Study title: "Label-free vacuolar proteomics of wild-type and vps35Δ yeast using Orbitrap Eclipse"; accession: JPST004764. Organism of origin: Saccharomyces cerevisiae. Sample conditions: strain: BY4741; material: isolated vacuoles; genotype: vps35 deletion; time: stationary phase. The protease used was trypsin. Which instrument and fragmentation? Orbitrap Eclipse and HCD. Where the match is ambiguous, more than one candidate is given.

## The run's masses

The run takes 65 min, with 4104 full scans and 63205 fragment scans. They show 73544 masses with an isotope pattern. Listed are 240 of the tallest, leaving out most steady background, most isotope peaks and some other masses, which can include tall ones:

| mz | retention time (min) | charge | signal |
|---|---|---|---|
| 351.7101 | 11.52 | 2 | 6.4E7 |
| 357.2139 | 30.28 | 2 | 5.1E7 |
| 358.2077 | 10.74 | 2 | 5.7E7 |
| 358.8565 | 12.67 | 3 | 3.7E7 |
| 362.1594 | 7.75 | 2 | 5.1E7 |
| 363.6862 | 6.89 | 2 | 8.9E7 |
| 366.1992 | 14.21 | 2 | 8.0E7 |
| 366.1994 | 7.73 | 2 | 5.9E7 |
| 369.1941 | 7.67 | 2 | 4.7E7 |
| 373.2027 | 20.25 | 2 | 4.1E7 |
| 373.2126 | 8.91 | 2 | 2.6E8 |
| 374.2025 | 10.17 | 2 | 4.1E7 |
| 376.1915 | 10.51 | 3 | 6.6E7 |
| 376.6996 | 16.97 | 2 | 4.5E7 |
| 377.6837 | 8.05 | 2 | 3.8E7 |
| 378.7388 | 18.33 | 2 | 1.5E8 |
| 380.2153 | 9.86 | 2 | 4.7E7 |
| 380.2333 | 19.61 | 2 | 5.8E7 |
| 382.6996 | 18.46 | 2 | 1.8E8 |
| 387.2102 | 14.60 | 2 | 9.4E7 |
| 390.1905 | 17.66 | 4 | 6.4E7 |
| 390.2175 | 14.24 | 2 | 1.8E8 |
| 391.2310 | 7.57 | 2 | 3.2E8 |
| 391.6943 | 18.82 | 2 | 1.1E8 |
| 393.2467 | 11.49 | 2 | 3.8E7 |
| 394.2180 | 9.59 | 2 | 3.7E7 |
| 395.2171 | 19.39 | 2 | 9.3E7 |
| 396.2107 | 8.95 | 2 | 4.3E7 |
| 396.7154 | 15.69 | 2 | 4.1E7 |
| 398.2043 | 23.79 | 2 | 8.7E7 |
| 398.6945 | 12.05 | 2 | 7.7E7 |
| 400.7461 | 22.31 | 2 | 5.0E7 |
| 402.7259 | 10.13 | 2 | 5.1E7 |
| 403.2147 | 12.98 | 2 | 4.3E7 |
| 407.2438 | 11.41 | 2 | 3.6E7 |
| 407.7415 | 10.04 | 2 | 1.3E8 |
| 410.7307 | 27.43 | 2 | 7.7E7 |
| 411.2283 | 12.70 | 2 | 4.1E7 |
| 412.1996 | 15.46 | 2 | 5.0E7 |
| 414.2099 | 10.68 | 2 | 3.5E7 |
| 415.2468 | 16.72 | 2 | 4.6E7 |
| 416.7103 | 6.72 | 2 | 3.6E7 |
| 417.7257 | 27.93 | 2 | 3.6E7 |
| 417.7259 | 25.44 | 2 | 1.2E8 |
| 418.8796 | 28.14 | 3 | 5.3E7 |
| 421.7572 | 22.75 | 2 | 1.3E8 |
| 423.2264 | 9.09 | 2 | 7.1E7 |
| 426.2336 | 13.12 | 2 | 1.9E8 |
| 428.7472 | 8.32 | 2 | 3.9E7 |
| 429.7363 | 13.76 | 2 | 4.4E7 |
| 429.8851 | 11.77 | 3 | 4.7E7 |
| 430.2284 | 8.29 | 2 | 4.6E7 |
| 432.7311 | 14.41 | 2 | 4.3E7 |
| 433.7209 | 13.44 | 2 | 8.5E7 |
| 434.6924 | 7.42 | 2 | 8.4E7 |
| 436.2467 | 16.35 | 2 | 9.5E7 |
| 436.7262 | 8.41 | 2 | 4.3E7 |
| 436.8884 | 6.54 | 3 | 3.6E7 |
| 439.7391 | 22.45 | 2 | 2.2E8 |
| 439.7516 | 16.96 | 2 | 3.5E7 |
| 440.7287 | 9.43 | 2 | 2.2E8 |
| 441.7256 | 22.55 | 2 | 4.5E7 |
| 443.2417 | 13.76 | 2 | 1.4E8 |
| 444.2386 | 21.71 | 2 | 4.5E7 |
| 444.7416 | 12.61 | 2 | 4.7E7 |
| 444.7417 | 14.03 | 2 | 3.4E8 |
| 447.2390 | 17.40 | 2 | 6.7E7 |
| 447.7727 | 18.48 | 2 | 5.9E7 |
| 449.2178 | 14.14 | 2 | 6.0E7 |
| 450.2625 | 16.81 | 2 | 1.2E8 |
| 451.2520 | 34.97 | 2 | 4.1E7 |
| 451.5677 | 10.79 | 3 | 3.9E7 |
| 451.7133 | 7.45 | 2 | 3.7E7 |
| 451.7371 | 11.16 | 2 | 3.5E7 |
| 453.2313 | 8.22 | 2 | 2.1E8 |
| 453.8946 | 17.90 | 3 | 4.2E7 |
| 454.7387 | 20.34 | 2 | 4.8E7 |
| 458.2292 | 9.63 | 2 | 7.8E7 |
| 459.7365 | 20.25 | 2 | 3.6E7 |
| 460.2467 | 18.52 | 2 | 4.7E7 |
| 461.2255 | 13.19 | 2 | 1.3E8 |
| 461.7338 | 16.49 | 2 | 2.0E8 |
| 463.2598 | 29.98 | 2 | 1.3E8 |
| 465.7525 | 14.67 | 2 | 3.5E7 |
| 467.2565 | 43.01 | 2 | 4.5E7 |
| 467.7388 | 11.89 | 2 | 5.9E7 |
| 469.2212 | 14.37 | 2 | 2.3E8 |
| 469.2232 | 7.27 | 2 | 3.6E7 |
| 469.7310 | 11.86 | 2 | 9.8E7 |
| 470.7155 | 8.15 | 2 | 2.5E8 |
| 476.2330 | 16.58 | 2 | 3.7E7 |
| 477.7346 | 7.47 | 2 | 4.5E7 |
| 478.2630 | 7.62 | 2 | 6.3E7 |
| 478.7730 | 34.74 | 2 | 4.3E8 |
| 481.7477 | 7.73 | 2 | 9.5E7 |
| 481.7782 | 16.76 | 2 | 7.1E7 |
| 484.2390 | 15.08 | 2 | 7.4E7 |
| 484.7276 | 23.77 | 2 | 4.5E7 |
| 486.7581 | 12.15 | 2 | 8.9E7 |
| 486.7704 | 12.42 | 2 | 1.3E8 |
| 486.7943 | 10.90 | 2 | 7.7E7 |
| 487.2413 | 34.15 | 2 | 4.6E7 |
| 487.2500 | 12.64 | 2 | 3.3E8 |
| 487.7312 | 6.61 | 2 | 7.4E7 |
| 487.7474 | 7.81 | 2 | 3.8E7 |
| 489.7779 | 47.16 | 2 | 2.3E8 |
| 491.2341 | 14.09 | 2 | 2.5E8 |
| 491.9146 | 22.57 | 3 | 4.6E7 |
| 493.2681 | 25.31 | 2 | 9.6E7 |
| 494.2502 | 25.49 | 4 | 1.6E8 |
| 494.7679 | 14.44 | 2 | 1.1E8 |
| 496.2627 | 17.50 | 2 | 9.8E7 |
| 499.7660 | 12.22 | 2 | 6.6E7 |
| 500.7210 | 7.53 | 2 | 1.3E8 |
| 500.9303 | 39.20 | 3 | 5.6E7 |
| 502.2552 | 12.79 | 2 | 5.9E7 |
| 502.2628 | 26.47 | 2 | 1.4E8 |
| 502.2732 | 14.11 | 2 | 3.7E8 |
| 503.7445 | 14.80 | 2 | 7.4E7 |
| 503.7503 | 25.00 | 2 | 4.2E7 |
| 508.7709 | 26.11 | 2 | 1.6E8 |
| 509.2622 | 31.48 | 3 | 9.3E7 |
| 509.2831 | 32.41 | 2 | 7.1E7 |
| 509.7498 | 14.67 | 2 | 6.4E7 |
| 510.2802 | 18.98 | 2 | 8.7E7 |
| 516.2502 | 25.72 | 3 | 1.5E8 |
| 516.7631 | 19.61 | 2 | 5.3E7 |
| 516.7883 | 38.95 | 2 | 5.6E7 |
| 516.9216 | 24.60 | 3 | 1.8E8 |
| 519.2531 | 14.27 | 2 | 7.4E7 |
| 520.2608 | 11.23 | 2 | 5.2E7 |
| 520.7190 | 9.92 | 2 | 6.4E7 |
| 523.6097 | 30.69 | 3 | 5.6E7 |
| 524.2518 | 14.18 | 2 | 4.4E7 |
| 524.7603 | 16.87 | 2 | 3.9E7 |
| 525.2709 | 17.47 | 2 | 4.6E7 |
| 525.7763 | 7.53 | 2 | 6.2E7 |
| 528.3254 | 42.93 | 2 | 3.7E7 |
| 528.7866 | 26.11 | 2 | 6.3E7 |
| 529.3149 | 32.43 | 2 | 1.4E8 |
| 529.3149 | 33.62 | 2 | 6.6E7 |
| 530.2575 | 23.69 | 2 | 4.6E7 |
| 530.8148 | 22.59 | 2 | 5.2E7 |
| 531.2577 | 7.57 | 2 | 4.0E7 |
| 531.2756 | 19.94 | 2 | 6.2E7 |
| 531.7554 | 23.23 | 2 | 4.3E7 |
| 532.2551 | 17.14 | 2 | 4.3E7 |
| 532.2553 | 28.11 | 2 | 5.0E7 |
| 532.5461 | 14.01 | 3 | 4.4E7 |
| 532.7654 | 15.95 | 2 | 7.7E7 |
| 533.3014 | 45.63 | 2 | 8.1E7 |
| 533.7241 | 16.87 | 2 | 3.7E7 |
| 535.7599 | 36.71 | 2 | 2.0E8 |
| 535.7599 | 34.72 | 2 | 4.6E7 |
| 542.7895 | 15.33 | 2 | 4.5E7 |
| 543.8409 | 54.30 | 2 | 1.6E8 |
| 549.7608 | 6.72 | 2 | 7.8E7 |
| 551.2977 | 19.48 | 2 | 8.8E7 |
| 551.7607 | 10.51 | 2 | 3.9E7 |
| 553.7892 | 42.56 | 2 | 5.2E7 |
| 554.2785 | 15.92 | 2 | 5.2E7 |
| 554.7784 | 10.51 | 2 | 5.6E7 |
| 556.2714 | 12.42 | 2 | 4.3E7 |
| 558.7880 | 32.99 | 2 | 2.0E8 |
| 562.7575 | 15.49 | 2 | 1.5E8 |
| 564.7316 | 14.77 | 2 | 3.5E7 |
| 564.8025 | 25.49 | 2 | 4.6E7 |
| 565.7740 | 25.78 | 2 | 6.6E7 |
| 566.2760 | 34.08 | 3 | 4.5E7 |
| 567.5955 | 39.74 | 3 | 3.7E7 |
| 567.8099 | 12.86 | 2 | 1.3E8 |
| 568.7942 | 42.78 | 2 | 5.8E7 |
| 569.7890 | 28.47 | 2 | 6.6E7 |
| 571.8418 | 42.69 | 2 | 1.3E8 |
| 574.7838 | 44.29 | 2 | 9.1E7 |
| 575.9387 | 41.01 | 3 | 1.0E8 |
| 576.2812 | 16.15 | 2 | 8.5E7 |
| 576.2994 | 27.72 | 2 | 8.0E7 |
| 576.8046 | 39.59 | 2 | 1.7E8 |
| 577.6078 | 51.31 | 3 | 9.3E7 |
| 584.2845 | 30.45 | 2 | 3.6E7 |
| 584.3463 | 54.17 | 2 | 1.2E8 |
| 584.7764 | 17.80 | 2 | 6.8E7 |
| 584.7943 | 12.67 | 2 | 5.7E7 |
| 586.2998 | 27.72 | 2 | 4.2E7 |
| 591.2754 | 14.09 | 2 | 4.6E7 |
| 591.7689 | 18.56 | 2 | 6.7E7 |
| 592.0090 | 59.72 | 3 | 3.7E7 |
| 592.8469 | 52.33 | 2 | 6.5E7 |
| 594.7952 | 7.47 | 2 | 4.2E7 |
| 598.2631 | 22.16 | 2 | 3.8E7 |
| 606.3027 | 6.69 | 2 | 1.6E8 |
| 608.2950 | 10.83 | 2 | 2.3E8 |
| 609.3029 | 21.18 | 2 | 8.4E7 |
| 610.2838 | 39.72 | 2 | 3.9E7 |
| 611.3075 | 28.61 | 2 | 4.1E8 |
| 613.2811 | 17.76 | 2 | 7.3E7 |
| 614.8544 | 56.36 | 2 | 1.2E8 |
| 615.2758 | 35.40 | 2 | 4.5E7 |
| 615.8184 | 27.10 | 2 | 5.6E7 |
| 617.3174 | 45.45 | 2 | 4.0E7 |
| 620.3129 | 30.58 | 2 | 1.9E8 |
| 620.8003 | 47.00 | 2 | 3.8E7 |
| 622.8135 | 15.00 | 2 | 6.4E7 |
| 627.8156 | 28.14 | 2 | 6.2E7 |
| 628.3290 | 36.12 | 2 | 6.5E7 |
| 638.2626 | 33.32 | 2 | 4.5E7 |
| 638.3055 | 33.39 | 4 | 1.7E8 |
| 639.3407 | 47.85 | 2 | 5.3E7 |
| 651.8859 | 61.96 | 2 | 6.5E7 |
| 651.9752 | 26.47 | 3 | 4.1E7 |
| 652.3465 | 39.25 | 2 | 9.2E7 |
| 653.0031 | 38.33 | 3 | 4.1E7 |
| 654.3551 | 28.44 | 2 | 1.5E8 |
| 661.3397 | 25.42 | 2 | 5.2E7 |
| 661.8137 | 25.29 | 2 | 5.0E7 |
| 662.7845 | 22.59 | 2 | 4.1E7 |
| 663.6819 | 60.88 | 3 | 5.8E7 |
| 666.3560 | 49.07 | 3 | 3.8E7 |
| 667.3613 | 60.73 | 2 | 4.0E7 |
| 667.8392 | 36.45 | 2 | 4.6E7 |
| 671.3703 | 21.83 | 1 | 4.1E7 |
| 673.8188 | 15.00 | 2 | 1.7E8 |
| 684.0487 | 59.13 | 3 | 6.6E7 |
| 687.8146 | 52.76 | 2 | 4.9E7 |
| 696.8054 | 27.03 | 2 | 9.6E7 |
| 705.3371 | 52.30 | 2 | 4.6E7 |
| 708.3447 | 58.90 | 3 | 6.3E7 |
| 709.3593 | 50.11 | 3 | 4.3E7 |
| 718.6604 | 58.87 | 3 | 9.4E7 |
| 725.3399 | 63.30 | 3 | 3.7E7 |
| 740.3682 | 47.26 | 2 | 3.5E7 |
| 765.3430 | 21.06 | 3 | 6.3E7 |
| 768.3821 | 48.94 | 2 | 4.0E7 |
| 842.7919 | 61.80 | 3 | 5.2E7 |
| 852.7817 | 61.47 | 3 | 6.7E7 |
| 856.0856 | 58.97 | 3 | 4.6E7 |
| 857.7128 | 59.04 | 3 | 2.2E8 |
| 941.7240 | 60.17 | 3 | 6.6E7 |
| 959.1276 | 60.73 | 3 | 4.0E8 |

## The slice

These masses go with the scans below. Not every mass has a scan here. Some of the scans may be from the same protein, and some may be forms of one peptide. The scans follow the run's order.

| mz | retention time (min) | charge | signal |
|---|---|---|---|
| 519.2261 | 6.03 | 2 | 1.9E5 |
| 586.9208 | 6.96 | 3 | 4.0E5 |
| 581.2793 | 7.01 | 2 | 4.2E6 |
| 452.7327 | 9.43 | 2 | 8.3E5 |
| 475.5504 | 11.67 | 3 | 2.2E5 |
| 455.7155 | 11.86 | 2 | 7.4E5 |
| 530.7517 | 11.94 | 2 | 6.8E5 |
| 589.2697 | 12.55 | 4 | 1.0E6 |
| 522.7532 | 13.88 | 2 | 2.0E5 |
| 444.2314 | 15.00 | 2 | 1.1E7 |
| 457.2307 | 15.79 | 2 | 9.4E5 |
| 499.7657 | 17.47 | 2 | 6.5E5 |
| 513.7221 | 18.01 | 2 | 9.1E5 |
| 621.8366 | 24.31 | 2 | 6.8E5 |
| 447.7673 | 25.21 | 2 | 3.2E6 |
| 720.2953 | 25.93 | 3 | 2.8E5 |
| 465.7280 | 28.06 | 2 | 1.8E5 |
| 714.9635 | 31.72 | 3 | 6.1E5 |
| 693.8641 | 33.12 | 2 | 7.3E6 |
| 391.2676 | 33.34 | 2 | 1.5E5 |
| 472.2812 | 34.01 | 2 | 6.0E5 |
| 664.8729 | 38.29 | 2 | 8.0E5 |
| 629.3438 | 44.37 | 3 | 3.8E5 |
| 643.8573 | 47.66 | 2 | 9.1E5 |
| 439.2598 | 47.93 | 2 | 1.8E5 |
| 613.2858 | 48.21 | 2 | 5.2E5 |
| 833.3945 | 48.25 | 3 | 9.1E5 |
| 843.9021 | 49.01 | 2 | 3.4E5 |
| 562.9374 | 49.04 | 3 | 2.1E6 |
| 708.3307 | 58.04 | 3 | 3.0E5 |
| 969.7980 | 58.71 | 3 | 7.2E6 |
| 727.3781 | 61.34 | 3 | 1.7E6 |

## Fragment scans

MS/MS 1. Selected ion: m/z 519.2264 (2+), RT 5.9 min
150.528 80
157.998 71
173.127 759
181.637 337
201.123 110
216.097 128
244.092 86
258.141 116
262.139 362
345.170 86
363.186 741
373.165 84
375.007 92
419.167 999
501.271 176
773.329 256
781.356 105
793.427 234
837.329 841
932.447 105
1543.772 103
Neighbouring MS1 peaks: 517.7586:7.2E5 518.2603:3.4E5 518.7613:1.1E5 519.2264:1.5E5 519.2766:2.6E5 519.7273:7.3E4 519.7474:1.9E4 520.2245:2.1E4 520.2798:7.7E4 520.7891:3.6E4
Putative peptide: TVPDM[+15.9949]DSEK (confidence 0.75) or anything else (confidence 0.25)
Marked peaks: 173.127 = a2, 201.123 = b2, 258.141 = y2-H2O, 345.170 = y3-H2O, 363.186 = y3, 419.167 = y7++, 773.329 = y7-CH4SO, 837.329 = y7

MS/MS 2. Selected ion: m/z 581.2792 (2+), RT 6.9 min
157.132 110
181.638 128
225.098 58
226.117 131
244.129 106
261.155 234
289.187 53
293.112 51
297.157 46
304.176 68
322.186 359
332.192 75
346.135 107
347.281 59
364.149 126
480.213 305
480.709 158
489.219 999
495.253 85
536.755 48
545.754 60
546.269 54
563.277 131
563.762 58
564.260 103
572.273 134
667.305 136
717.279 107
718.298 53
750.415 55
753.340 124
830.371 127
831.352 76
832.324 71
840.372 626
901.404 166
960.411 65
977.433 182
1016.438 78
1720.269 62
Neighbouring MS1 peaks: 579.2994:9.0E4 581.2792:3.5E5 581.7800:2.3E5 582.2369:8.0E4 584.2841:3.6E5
Putative peptide: ALHSEEYANK (confidence 0.99)
Marked peaks: 157.132 = a2, 225.098 = internal-HS, 244.129 = y2-NH3, 261.155 = y2, 293.112 = internal-EY, 304.176 = b3-H2O, 322.186 = b3, 332.192 = y3, 364.149 = internal-EYA, 480.213 = y8-H2O++, 480.709 = y8-NH3++, 489.219 = y8++, 495.253 = y4, 536.755 = y9-H2O++, 545.754 = y9++, 572.273 = precursor-H2O++, 667.305 = b6, 753.340 = y6, 830.371 = b7, 840.372 = y7, 901.404 = b8, 960.411 = y8-NH3, 977.433 = y8

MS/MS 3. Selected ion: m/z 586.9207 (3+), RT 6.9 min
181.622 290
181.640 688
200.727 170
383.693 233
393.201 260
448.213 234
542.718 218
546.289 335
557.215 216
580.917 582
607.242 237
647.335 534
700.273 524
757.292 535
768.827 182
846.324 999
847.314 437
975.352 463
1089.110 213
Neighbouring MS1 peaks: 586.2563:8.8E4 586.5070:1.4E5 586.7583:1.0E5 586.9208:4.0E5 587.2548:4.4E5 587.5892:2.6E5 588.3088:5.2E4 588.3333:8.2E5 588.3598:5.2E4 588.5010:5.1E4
Putative peptide: DQDRESDEHTADNVK (confidence 0.90)
Marked peaks: 383.693 = y7-H2O++, 448.213 = y8-H2O++, 546.289 = y5, 580.917 = precursor-H2O+++, 607.242 = b10++, 647.335 = y6, 700.273 = b12++, 757.292 = b13++, 846.324 = b7, 975.352 = b8

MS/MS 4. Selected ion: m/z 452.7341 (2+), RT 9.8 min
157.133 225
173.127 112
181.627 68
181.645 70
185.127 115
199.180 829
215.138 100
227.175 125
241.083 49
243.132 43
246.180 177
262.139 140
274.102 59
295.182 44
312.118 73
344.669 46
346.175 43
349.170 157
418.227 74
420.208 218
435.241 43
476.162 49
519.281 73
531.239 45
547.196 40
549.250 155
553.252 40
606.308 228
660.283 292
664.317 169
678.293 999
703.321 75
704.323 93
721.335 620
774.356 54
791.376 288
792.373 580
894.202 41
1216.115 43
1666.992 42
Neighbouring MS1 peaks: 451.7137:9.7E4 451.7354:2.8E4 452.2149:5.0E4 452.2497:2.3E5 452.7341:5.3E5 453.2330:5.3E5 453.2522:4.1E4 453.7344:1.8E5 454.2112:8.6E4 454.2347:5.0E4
Putative peptide: LIEEASDK (confidence 0.99)
Marked peaks: 199.180 = a2, 215.138 = internal-IE-CO, 227.175 = b2, 243.132 = internal-IE, 262.139 = y2, 274.102 = internal-ASD, 349.170 = y3, 420.208 = y4, 531.239 = y5-H2O, 549.250 = y5, 660.283 = y6-H2O, 678.293 = y6, 774.356 = y7-NH3, 791.376 = y7
Probable second peptide in the scan: LADSTGDVK, 2+, precursor 453.23. Ions: 185.127 = b2, 246.180 = y2, 418.227 = y4, 606.308 = y6, 721.335 = y7, 792.373 = y8

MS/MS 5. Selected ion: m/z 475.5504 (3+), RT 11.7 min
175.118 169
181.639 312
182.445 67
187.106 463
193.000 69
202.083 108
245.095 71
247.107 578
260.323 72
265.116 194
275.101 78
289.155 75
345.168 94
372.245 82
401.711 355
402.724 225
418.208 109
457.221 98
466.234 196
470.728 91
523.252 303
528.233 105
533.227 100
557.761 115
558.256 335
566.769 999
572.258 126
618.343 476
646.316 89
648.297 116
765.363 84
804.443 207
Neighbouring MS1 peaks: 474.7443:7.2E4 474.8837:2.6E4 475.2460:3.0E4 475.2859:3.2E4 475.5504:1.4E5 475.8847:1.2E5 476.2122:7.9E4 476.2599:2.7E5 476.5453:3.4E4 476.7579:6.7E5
Putative peptide: EYSNELRDQDR (confidence 0.99)
Marked peaks: 175.118 = y1, 202.083 = internal-SN, 265.116 = a2, 275.101 = b2-H2O, 345.168 = y5++, 401.711 = y6++, 418.208 = y3, 457.221 = y7-H2O++, 466.234 = y7++, 523.252 = y8++, 533.227 = y4, 557.761 = y9-H2O++, 558.256 = y9-NH3++, 566.769 = y9++, 648.297 = y10++

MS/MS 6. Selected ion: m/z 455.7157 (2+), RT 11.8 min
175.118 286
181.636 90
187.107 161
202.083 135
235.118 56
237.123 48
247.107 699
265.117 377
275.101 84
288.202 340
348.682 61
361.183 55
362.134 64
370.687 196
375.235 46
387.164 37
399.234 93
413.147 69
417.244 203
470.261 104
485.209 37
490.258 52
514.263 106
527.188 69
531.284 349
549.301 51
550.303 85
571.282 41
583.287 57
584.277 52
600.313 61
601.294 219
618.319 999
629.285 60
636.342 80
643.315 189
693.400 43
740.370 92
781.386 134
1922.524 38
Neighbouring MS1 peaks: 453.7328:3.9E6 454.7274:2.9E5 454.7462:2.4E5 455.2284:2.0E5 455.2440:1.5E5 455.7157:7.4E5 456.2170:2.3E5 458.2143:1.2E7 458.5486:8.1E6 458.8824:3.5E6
Putative peptide: EYSNELR (confidence 0.99)
Marked peaks: 175.118 = y1, 202.083 = internal-SN, 265.117 = a2, 275.101 = b2-H2O, 288.202 = y2, 362.134 = b3-H2O, 399.234 = y3-H2O, 417.244 = y3, 514.263 = y4-NH3, 531.284 = y4, 600.313 = y5-H2O, 601.294 = y5-NH3, 618.319 = y5, 781.386 = y6

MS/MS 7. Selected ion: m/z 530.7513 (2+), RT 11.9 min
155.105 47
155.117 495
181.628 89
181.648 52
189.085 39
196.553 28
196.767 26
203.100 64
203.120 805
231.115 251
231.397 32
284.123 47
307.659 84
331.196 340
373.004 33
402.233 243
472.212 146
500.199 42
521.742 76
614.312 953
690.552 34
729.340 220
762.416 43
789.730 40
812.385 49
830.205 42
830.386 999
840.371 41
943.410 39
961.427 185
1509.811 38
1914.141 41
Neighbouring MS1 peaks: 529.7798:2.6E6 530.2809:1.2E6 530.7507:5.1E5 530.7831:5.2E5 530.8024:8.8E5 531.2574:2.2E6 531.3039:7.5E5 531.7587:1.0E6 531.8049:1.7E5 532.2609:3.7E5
Putative peptide: VMNM[+15.9949]KFM[+15.9949]K (confidence 0.25) or anything else (confidence 0.75)
Marked peaks: 203.120 = a2, 231.115 = b2, 521.742 = precursor-H2O++, 830.386 = y6, 961.427 = y7

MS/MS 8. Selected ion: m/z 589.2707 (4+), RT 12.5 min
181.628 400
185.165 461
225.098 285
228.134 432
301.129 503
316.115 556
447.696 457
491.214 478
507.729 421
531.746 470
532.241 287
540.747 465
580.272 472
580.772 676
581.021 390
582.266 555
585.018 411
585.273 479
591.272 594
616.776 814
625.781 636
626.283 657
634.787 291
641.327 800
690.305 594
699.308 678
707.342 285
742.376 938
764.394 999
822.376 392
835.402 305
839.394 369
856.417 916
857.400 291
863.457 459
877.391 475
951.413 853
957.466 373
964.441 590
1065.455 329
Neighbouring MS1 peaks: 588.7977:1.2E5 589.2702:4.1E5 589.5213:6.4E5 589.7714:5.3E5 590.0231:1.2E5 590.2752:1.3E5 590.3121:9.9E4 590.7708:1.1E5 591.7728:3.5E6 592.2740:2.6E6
Putative peptide: HSFQEHQSVTSETNTDEHIK (confidence 0.99)
Marked peaks: 225.098 = b2, 447.696 = b7++, 491.214 = b8++, 531.746 = b9-H2O++, 540.747 = b9++, 582.266 = b10-H2O++, 585.018 = precursor-NH3++++, 585.273 = precursor-NH3++++ isotope, 591.272 = b10++, 625.781 = b11-H2O++, 626.283 = b11-H2O++ isotope, 634.787 = b11++, 641.327 = y5, 690.305 = b12-H2O++, 699.308 = b12++, 742.376 = y6, 839.394 = y7-NH3, 856.417 = y7, 957.466 = y8

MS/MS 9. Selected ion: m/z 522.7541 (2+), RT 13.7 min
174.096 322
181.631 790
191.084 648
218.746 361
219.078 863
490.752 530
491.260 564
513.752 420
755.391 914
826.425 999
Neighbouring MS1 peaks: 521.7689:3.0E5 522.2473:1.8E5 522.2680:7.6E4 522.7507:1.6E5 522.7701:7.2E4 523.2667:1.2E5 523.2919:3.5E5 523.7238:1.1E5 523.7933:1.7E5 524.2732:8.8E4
Putative peptide: M[+15.9949]AAGSYLTSK (confidence 0.60) or anything else (confidence 0.40)
Marked peaks: 191.084 = a2, 219.078 = b2, 513.752 = precursor-H2O++, 755.391 = y7, 826.425 = y8

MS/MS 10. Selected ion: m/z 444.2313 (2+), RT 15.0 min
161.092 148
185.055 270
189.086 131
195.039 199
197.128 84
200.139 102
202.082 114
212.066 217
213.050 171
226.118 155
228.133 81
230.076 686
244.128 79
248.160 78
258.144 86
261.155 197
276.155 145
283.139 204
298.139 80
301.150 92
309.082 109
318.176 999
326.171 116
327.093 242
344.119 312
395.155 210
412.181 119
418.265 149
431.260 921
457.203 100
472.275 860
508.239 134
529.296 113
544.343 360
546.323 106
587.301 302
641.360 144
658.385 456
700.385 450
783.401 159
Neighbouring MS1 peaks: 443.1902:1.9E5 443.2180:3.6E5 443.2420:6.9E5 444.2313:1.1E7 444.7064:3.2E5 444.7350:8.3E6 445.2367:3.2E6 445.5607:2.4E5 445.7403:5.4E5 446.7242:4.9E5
Putative peptide: DNNLLGNK (confidence 0.99)
Marked peaks: 200.139 = internal-NL-CO, 202.082 = a2, 212.066 = b2-H2O, 213.050 = b2-NH3, 228.133 = internal-NL, 230.076 = b2, 244.128 = y2-NH3, 261.155 = y2, 301.150 = y3-NH3, 318.176 = y3, 327.093 = b3-NH3, 344.119 = b3, 431.260 = y4, 457.203 = b4, 544.343 = y5, 641.360 = y6-NH3, 658.385 = y6

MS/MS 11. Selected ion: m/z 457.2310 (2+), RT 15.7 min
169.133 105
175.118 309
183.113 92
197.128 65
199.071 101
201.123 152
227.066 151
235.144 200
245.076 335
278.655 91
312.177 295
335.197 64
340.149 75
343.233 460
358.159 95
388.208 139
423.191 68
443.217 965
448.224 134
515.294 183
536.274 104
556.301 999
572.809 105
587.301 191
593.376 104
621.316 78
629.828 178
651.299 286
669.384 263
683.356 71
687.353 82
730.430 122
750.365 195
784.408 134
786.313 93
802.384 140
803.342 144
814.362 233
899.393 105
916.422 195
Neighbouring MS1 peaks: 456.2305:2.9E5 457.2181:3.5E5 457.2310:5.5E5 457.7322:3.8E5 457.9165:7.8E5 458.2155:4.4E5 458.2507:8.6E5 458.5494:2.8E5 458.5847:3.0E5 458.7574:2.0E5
Putative peptide: EDILMHR (confidence 0.99)
Marked peaks: 175.118 = y1, 227.066 = b2-H2O, 245.076 = b2, 278.655 = y4++, 312.177 = y2, 335.197 = y5++, 340.149 = b3-H2O, 358.159 = b3, 443.217 = y3, 448.224 = precursor-H2O++, 556.301 = y4, 669.384 = y5, 784.408 = y6
Probable second peptide in the scan: VYDLM[+15.9949]EK, 2+, precursor 457.22. Ions: 423.191 = y3, 536.274 = y4, 651.299 = y5, 814.362 = y6

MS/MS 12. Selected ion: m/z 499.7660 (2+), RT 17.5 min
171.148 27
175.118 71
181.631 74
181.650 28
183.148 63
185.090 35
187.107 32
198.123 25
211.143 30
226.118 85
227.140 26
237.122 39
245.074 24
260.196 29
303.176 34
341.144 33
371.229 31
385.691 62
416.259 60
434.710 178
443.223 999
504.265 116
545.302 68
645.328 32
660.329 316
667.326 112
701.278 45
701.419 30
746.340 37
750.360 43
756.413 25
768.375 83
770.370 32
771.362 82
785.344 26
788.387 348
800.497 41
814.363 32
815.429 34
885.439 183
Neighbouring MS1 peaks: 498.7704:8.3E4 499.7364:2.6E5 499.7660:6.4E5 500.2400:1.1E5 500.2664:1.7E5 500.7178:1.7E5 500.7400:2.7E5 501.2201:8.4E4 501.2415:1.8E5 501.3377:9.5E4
Putative peptide: LPQDELQR (confidence 0.99)
Marked peaks: 175.118 = y1, 183.148 = a2, 198.123 = internal-PQ-CO, 211.143 = b2, 226.118 = internal-PQ, 245.074 = internal-DE, 303.176 = y2, 341.144 = internal-PQD, 385.691 = y6-H2O++, 416.259 = y3, 434.710 = y7-NH3++, 443.223 = y7++, 545.302 = y4, 660.329 = y5, 770.370 = y6-H2O, 771.362 = y6-NH3, 788.387 = y6, 885.439 = y7

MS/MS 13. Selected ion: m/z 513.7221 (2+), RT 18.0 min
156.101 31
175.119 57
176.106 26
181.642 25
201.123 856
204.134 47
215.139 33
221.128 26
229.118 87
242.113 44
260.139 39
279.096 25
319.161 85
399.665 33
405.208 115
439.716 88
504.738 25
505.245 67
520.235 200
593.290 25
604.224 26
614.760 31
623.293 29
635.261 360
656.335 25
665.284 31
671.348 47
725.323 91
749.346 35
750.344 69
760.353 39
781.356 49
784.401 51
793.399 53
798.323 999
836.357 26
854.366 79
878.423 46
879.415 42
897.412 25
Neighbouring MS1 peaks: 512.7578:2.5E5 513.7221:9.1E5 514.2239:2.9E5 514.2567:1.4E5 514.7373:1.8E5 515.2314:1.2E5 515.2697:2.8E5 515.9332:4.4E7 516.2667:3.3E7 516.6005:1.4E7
Putative peptide: DIYDDTER (confidence 0.99)
Marked peaks: 175.119 = y1, 201.123 = a2, 229.118 = b2, 279.096 = internal-YD, 399.665 = y6++, 405.208 = y3, 520.235 = y4, 604.224 = b5-H2O, 635.261 = y5, 798.323 = y6

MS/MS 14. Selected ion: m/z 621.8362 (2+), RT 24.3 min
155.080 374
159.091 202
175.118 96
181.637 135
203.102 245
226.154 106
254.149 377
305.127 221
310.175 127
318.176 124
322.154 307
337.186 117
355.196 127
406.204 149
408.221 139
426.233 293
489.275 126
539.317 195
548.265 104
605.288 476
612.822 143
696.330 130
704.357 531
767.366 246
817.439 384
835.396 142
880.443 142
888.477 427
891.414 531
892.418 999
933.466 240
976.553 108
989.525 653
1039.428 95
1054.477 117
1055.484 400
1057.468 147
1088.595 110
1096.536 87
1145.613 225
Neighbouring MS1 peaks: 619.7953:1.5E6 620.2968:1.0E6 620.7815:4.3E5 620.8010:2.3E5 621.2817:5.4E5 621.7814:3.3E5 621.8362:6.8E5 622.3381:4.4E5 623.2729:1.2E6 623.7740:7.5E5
Putative peptide: PGVTAIVGTEGNK (confidence 0.99)
Marked peaks: 155.080 = b2, 226.154 = a3, 254.149 = b3, 318.176 = y3, 337.186 = b4-H2O, 355.196 = b4, 408.221 = b5-H2O, 426.233 = b5, 539.317 = b6, 548.265 = y5, 605.288 = y6, 704.357 = y7, 817.439 = y8, 888.477 = y9, 989.525 = y10, 1088.595 = y11, 1145.613 = y12

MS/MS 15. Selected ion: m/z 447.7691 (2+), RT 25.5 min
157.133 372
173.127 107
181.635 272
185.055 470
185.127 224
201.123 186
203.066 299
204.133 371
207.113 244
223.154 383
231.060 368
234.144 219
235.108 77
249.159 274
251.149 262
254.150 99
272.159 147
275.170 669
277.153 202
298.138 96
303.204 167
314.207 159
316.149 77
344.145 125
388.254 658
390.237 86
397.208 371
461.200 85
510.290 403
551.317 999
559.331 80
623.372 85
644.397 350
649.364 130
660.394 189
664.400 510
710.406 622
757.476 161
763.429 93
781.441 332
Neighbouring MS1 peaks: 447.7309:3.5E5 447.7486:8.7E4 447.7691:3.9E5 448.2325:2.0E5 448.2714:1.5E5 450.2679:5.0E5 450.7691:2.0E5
Putative peptide: LASIIYSK (confidence 0.99)
Marked peaks: 157.133 = a2, 185.127 = b2, 234.144 = y2, 254.150 = b3-H2O, 272.159 = b3, 314.207 = internal-SII, 390.237 = internal-IIY, 397.208 = y3, 510.290 = y4, 623.372 = y5, 710.406 = y6, 763.429 = y7-H2O, 781.441 = y7
Probable second peptide in the scan: HIIIDGVK, 2+, precursor 447.77. Ions: 251.149 = b2, 303.204 = y3, 644.397 = y6, 649.364 = b6, 757.476 = y7

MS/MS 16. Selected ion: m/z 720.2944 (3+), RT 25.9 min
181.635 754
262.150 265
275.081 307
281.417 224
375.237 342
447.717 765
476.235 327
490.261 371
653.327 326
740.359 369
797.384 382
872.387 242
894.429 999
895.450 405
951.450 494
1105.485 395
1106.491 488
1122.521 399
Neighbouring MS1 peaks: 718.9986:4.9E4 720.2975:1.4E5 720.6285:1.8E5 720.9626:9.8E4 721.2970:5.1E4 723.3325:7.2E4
Putative peptide: C[+57.0215]NGQDM[+15.9949]SEVGNGPGSYDISR (confidence 0.99)
Marked peaks: 262.150 = y2, 275.081 = b2, 375.237 = y3, 447.717 = y8++, 476.235 = y9++, 490.261 = y4, 653.327 = y5, 740.359 = y6, 797.384 = y7, 894.429 = y8, 951.450 = y9, 1105.485 = y11-NH3, 1106.491 = y11-NH3 isotope, 1122.521 = y11

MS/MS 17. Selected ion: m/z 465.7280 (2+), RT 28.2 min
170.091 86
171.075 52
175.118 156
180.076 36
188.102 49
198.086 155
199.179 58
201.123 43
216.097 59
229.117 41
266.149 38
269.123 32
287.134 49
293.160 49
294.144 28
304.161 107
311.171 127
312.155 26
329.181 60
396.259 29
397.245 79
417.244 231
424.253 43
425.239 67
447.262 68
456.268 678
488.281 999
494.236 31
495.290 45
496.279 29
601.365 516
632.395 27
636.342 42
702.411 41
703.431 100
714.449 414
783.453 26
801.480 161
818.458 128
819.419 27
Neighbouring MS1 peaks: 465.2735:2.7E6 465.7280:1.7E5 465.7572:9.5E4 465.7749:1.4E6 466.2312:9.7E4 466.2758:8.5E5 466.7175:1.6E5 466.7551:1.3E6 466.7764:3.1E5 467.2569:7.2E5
Putative peptide: M[+15.9949]FSFVQR (confidence 0.90)
Marked peaks: 175.118 = y1, 636.342 = y5
Probable second peptide in the scan: QSLIAIER, 2+, precursor 465.27. Ions: 216.097 = b2, 304.161 = y2, 329.181 = b3, 417.244 = y3, 488.281 = y4, 601.365 = y5, 714.449 = y6, 801.480 = y7

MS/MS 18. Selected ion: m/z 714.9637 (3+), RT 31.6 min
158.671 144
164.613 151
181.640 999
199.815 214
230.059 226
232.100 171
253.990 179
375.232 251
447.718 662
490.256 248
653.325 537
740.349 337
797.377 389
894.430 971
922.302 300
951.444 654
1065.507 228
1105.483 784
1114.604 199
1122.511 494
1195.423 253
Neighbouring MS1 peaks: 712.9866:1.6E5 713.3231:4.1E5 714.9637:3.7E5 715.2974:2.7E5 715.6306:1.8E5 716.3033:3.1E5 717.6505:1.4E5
Compared with scan 16, this peptide measures about 15.99 Da lighter. The peaks in common include that scan's y4, y5, y6, y7, y8, y8++, y9 and y11.
Putative peptide: C[+57.0215]NGQDMSEVGNGPGSYDISR (confidence 0.99)
Marked peaks: 375.232 = y3, 447.718 = y8++, 490.256 = y4, 653.325 = y5, 740.349 = y6, 797.377 = y7, 894.430 = y8, 922.302 = b8, 951.444 = y9, 1065.507 = y10, 1105.483 = y11-NH3, 1122.511 = y11

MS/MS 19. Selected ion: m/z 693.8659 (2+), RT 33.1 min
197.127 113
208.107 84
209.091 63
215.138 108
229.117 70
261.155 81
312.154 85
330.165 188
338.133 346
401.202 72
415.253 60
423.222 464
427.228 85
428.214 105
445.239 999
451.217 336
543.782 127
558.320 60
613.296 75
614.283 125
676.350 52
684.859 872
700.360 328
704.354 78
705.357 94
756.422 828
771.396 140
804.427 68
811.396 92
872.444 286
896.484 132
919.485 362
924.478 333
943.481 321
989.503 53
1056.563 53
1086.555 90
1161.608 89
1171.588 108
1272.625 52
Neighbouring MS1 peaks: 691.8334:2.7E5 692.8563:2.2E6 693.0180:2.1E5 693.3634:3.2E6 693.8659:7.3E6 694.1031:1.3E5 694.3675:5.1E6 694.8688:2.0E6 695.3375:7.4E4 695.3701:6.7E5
Putative peptide: QPEIYPTIPSNK (confidence 0.99)
Marked peaks: 197.127 = internal-TI-H2O, 208.107 = b2-H2O, 209.091 = b2-NH3, 215.138 = internal-TI, 261.155 = y2, 338.133 = b3-NH3, 427.228 = y4-H2O, 428.214 = y4-NH3, 445.239 = y4, 451.217 = b4-NH3, 558.320 = y5, 613.296 = b5-H2O, 614.283 = b5-NH3, 684.859 = precursor-H2O++, 756.422 = y7, 811.396 = b7-H2O, 919.485 = y8, 924.478 = b8-H2O, 1161.608 = y10

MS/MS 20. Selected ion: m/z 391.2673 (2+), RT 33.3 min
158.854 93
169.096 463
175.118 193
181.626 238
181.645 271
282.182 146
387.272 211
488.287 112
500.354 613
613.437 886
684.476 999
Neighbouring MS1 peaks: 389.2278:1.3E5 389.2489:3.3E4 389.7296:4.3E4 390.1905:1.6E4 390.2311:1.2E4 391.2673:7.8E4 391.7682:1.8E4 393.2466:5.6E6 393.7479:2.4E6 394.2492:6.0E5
Putative peptide: PAIIVLR (confidence 0.99)
Marked peaks: 169.096 = b2, 175.118 = y1, 282.182 = b3, 387.272 = y3, 500.354 = y4, 613.437 = y5, 684.476 = y6

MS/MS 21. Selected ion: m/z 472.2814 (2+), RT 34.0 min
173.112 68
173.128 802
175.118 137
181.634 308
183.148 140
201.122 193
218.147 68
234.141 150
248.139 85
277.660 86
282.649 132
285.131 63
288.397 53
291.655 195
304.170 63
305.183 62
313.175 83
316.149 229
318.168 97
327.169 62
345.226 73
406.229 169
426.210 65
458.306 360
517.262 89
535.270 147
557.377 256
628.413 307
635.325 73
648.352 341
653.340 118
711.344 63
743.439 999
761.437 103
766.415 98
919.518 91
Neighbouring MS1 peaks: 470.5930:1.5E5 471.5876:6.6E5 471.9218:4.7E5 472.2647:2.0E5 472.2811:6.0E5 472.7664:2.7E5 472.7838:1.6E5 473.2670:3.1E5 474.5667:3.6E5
Putative peptide: SLDAVLVAR (confidence 0.99)
Marked peaks: 173.128 = a2, 175.118 = y1, 201.122 = b2, 316.149 = b3, 345.226 = y3, 458.306 = y4, 557.377 = y5, 628.413 = y6, 743.439 = y7

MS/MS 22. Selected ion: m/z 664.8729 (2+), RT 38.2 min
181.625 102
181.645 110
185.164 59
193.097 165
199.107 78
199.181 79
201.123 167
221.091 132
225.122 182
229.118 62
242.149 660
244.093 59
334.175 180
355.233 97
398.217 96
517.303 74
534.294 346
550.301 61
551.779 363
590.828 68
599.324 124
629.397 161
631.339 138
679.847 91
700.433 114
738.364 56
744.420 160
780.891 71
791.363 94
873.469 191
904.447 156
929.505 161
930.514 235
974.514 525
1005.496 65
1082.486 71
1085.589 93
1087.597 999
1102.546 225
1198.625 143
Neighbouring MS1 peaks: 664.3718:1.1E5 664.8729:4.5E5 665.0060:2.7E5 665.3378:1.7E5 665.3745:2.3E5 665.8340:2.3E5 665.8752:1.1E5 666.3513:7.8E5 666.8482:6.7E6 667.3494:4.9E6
Putative peptide: IQLTELNEQIK (confidence 0.99)
Marked peaks: 225.122 = b2-NH3, 242.149 = b2, 244.093 = internal-NE, 355.233 = b3, 599.324 = y10-H2O++, 631.339 = y5, 744.420 = y6, 873.469 = y7, 974.514 = y8, 1087.597 = y9, 1198.625 = y10-NH3

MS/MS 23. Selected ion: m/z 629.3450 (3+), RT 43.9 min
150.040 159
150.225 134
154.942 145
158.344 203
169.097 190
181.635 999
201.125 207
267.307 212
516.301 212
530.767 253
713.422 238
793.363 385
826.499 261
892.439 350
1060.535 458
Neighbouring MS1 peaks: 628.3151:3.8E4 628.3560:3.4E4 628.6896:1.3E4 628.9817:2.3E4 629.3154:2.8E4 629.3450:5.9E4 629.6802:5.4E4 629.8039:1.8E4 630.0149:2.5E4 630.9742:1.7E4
Putative peptide: LTK[+58.0055]AIQIPAVSSDESLR (confidence 0.35) or anything else (confidence 0.65)
Marked peaks: 169.097 = internal-PA, 201.125 = b3++, 530.767 = y10++, 713.422 = b6, 793.363 = y7, 826.499 = b7, 892.439 = y8, 1060.535 = y10

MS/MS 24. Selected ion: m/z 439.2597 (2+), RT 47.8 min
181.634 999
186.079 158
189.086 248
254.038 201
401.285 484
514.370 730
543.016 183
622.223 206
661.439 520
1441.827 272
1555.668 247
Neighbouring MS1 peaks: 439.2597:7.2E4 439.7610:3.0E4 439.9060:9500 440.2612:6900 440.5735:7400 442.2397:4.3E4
Putative peptide: DTFLILR (confidence 0.99)
Marked peaks: 189.086 = a2, 401.285 = y3, 514.370 = y4, 661.439 = y5

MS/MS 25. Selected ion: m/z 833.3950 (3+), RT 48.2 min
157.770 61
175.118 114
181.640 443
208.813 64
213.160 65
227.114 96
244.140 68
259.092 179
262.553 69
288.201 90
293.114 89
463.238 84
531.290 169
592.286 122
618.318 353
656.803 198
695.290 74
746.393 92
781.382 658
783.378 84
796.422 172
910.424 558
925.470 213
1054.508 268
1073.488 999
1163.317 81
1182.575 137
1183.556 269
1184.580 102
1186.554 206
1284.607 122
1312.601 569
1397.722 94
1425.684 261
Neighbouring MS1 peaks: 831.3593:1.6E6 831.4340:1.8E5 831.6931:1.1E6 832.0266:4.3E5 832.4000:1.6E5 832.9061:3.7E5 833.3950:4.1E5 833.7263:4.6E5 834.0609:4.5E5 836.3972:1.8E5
Compared with scan 6, this peptide measures about 1587.75 Da heavier. Shared peaks include scan 6's y1, y2, y4, y5 and y6.
Putative peptide: SRPLNVEEEEEIYEYSNELR (confidence 0.99)
Marked peaks: 175.118 = y1, 227.114 = b2-NH3, 244.140 = b2, 259.092 = internal-EE, 288.201 = y2, 293.114 = internal-YE, 463.238 = b8++, 531.290 = y4, 592.286 = b10++, 618.318 = y5, 656.803 = b11++, 781.382 = y6, 796.422 = b7, 910.424 = y7, 925.470 = b8, 1054.508 = b9, 1073.488 = y8, 1183.556 = b10, 1186.554 = y9, 1284.607 = a11, 1312.601 = b11, 1425.684 = b12

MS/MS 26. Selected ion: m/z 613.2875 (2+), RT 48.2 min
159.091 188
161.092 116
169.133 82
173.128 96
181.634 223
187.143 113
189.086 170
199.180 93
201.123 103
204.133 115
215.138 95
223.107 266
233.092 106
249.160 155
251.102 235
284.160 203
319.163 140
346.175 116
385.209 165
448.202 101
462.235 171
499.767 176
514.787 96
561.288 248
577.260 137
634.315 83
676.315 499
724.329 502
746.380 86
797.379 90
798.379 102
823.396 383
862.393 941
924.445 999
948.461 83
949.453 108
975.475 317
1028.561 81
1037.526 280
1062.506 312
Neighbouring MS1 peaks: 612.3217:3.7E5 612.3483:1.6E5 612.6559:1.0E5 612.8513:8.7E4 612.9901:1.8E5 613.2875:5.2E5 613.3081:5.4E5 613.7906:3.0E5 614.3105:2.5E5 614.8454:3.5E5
Putative peptide: YSIWDIEDGK (confidence 0.99)
Marked peaks: 159.091 = immonium W, 173.128 = internal-SI-CO, 201.123 = internal-SI, 204.133 = y2, 223.107 = a2, 233.092 = b2-H2O, 251.102 = b2, 319.163 = y3, 346.175 = b3-H2O, 448.202 = y4, 561.288 = y5, 676.315 = y6, 862.393 = y7, 975.475 = y8, 1062.506 = y9
Probable second peptide in the scan: STITVFDWEK, 2+, precursor 613.31. Ions: 189.086 = b2, 462.235 = y3, 577.260 = y4, 724.329 = y5, 823.396 = y6, 924.445 = y7, 1037.526 = y8

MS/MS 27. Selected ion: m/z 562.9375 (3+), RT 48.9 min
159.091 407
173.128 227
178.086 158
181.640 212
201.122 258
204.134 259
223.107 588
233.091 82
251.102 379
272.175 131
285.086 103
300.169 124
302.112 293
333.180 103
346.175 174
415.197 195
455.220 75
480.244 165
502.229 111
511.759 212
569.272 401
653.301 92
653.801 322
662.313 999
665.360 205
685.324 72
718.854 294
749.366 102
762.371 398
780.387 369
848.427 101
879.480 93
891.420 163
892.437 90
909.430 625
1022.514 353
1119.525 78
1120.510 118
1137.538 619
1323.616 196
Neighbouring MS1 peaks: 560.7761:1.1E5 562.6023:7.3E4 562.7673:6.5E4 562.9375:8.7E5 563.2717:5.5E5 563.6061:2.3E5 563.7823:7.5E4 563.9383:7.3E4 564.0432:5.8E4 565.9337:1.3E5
Against scan 26, this peptide measures about 461.23 Da heavier. The peaks in common include scan 26's b2 and y2. Moved by the same mass: that scan's y3 to 780.387 (y7 here), y4 to 909.430 (y8 here), y5 to 1022.514 (y9 here), y6 to 1137.538 (y10 here), y7 to 1323.616 (y11 here).
Putative peptide: YSIWDIEDGKFEGK (confidence 0.99)
Marked peaks: 159.091 = immonium W, 173.128 = internal-SI-CO, 201.122 = internal-SI, 204.134 = y2, 223.107 = a2, 233.091 = b2-H2O, 251.102 = b2, 272.175 = internal-IW-CO, 300.169 = internal-IW, 302.112 = internal-WD, 346.175 = b3-H2O, 415.197 = internal-IWD, 455.220 = y8++, 480.244 = y4, 502.229 = internal-SIWD, 511.759 = y9++, 569.272 = y10++, 653.301 = y11-H2O++, 653.801 = y11-NH3++, 662.313 = y11++, 665.360 = y6, 718.854 = y12++, 762.371 = y13++, 780.387 = y7, 891.420 = y8-H2O, 909.430 = y8, 1022.514 = y9, 1119.525 = y10-H2O, 1120.510 = y10-NH3, 1137.538 = y10, 1323.616 = y11

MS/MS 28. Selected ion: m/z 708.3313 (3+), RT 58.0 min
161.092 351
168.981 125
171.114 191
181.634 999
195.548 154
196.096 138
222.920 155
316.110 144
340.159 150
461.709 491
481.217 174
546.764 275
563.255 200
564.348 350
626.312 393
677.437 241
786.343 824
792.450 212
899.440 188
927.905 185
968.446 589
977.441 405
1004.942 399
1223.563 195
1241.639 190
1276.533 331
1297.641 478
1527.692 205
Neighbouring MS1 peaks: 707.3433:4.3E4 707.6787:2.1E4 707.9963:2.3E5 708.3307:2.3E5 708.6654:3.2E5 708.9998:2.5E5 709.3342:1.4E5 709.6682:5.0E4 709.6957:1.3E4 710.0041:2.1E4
Putative peptide: LGPAEQHLMDMLC[+57.0215]SSGFTK picked at isotope +1 (confidence 0.90)
Marked peaks: 171.114 = b2, 546.764 = b10++, 563.255 = internal-PAEQH, 626.312 = y6, 786.343 = y7, 899.440 = y8, 927.905 = y16++, 1004.942 = y18++, 1223.563 = b11, 1276.533 = y11

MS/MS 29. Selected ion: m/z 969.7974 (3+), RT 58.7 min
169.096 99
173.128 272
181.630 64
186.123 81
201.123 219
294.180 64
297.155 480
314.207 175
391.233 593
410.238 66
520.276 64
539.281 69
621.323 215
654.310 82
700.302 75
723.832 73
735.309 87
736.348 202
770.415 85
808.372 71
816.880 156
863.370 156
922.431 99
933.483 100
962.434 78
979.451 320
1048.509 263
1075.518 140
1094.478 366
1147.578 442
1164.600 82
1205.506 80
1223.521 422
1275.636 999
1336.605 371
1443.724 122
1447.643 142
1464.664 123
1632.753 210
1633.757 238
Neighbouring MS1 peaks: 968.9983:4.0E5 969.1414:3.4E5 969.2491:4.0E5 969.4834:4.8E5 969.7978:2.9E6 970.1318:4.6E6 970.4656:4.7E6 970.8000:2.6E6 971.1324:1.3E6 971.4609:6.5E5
Putative peptide: TVLVYGHYDVQPAQLEDGWDTEPFK (confidence 0.99)
Marked peaks: 169.096 = internal-PA, 173.128 = a2, 201.123 = b2, 294.180 = y2, 297.155 = internal-QPA, 314.207 = b3, 391.233 = y3, 410.238 = internal-PAQL, 520.276 = y4, 539.281 = internal-PAQLE, 621.323 = y5, 654.310 = internal-PAQLED, 723.832 = y12-H2O++, 736.348 = y6, 770.415 = b7, 808.372 = y14-NH3++, 816.880 = y14++, 922.431 = y7, 933.483 = b8, 979.451 = y8, 1048.509 = b9, 1094.478 = y9, 1147.578 = b10, 1205.506 = y10-H2O, 1223.521 = y10, 1275.636 = b11, 1336.605 = y11, 1443.724 = b13, 1447.643 = y12-NH3, 1464.664 = y12, 1632.753 = y14, 1633.757 = y14 isotope

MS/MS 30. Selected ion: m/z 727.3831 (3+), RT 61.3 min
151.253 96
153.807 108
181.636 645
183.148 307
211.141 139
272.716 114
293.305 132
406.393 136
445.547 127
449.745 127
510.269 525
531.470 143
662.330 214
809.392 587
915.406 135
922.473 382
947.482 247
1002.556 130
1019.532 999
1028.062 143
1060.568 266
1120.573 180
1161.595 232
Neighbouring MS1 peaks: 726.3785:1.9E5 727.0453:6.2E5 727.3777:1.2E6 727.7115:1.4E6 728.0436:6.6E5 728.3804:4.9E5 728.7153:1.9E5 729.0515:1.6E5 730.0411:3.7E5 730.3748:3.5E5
Putative peptide: IKFDLNTDLTPLFNWNTK (confidence 0.90)
Marked peaks: 510.269 = y8++, 662.330 = y5, 809.392 = y6, 922.473 = y7, 947.482 = b8, 1019.532 = y8, 1060.568 = b9, 1120.573 = y9, 1161.595 = b10

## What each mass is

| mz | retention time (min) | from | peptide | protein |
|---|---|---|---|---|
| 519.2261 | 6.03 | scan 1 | TVPDM[+15.9949]DSEK (uncertain) | DUG1, if the peptide is right |
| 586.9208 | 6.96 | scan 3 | DQDRESDEHTADNVK | FTH1 |
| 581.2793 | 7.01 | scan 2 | ALHSEEYANK | SEC62 |
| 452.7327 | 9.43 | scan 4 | LIEEASDK | EBP2 |
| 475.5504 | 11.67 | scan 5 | EYSNELRDQDR | FTH1 |
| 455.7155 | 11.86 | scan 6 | EYSNELR | FTH1 |
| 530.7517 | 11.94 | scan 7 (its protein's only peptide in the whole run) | VMNM[+15.9949]KFM[+15.9949]K (only a guess) | MPP6, if the peptide is right (rests on one peptide) |
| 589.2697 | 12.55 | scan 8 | HSFQEHQSVTSETNTDEHIK | EBP2 |
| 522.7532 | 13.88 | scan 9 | M[+15.9949]AAGSYLTSK (uncertain) | WHI2, if the peptide is right |
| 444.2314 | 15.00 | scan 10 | DNNLLGNK | FTH1 |
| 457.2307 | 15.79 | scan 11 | EDILMHR | DUG1 |
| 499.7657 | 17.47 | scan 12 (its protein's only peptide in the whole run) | LPQDELQR | PIG2 (rests on one peptide) |
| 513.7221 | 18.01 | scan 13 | DIYDDTER | EBP2 |
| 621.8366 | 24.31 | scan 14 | PGVTAIVGTEGNK | ARO3 |
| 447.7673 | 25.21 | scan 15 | LASIIYSK | FTH1 |
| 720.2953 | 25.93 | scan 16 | C[+57.0215]NGQDM[+15.9949]SEVGNGPGSYDISR | FTH1 |
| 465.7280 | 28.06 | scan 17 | M[+15.9949]FSFVQR | SPC3 |
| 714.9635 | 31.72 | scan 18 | C[+57.0215]NGQDMSEVGNGPGSYDISR | FTH1 |
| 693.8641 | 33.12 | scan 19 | QPEIYPTIPSNK | SEC62 |
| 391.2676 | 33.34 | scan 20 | PAIIVLR | WHI2 |
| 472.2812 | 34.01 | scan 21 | SLDAVLVAR | EBP2 |
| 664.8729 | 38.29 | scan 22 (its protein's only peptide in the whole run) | IQLTELNEQIK | DAD2 (rests on one peptide) |
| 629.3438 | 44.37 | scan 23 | LTK[+58.0055]AIQIPAVSSDESLR (only a guess) | DUG1, if the peptide is right |
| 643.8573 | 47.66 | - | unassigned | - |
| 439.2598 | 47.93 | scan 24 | DTFLILR | ARO3 |
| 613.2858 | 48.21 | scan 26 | YSIWDIEDGK | SPC3 |
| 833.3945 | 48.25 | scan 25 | SRPLNVEEEEEIYEYSNELR | FTH1 |
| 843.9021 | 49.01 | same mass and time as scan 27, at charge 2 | YSIWDIEDGKFEGK | SPC3 |
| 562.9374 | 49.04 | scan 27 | YSIWDIEDGKFEGK | SPC3 |
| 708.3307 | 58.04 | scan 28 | LGPAEQHLMDMLC[+57.0215]SSGFTK picked at isotope +1 | WHI2 |
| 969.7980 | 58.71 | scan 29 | TVLVYGHYDVQPAQLEDGWDTEPFK | DUG1 |
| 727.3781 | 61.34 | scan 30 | IKFDLNTDLTPLFNWNTK | SPC3 |

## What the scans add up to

- Scans 2 and 19: 2 peptides of Translocation protein SEC62 (SEC62, P21825). These scans cover residues 55-64 and 68-79 of its 274 residues.
- Scans 3, 5, 6, 10, 15, 16, 18 and 25: 7 peptides of Iron transporter FTH1 (FTH1, P38310). These scans cover residues 91-125, 204-219 and 325-344 of its 465 residues.
- Scans 4, 8, 13 and 21: 4 peptides of rRNA-processing protein EBP2 (EBP2, P36049). These scans cover residues 215-242, 250-258 and 292-299 of its 427 residues.
- Scans 11 and 29: 2 peptides of Cys-Gly metallodipeptidase DUG1 (DUG1, P43616). These scans cover residues 96-120 and 307-313 of its 481 residues. Scans 1 and 23 may belong here too.
- Scans 14 and 24: 2 peptides of Phospho-2-dehydro-3-deoxyheptonate aldolase, phenylalanine-inhibited (ARO3, P14843). These scans cover residues 223-242 of its 370 residues.
- Scans 17, 26, 27 and 30: 4 peptides of Signal peptidase complex subunit 3 (SPC3, Q12133). These scans cover residues 1-7, 74-91 and 135-148 of its 184 residues.
- Scans 20 and 28: 2 peptides of Growth regulation protein (WHI2, P12611). These scans cover residues 161-167 and 251-269 of its 486 residues. Scan 9 may belong here too.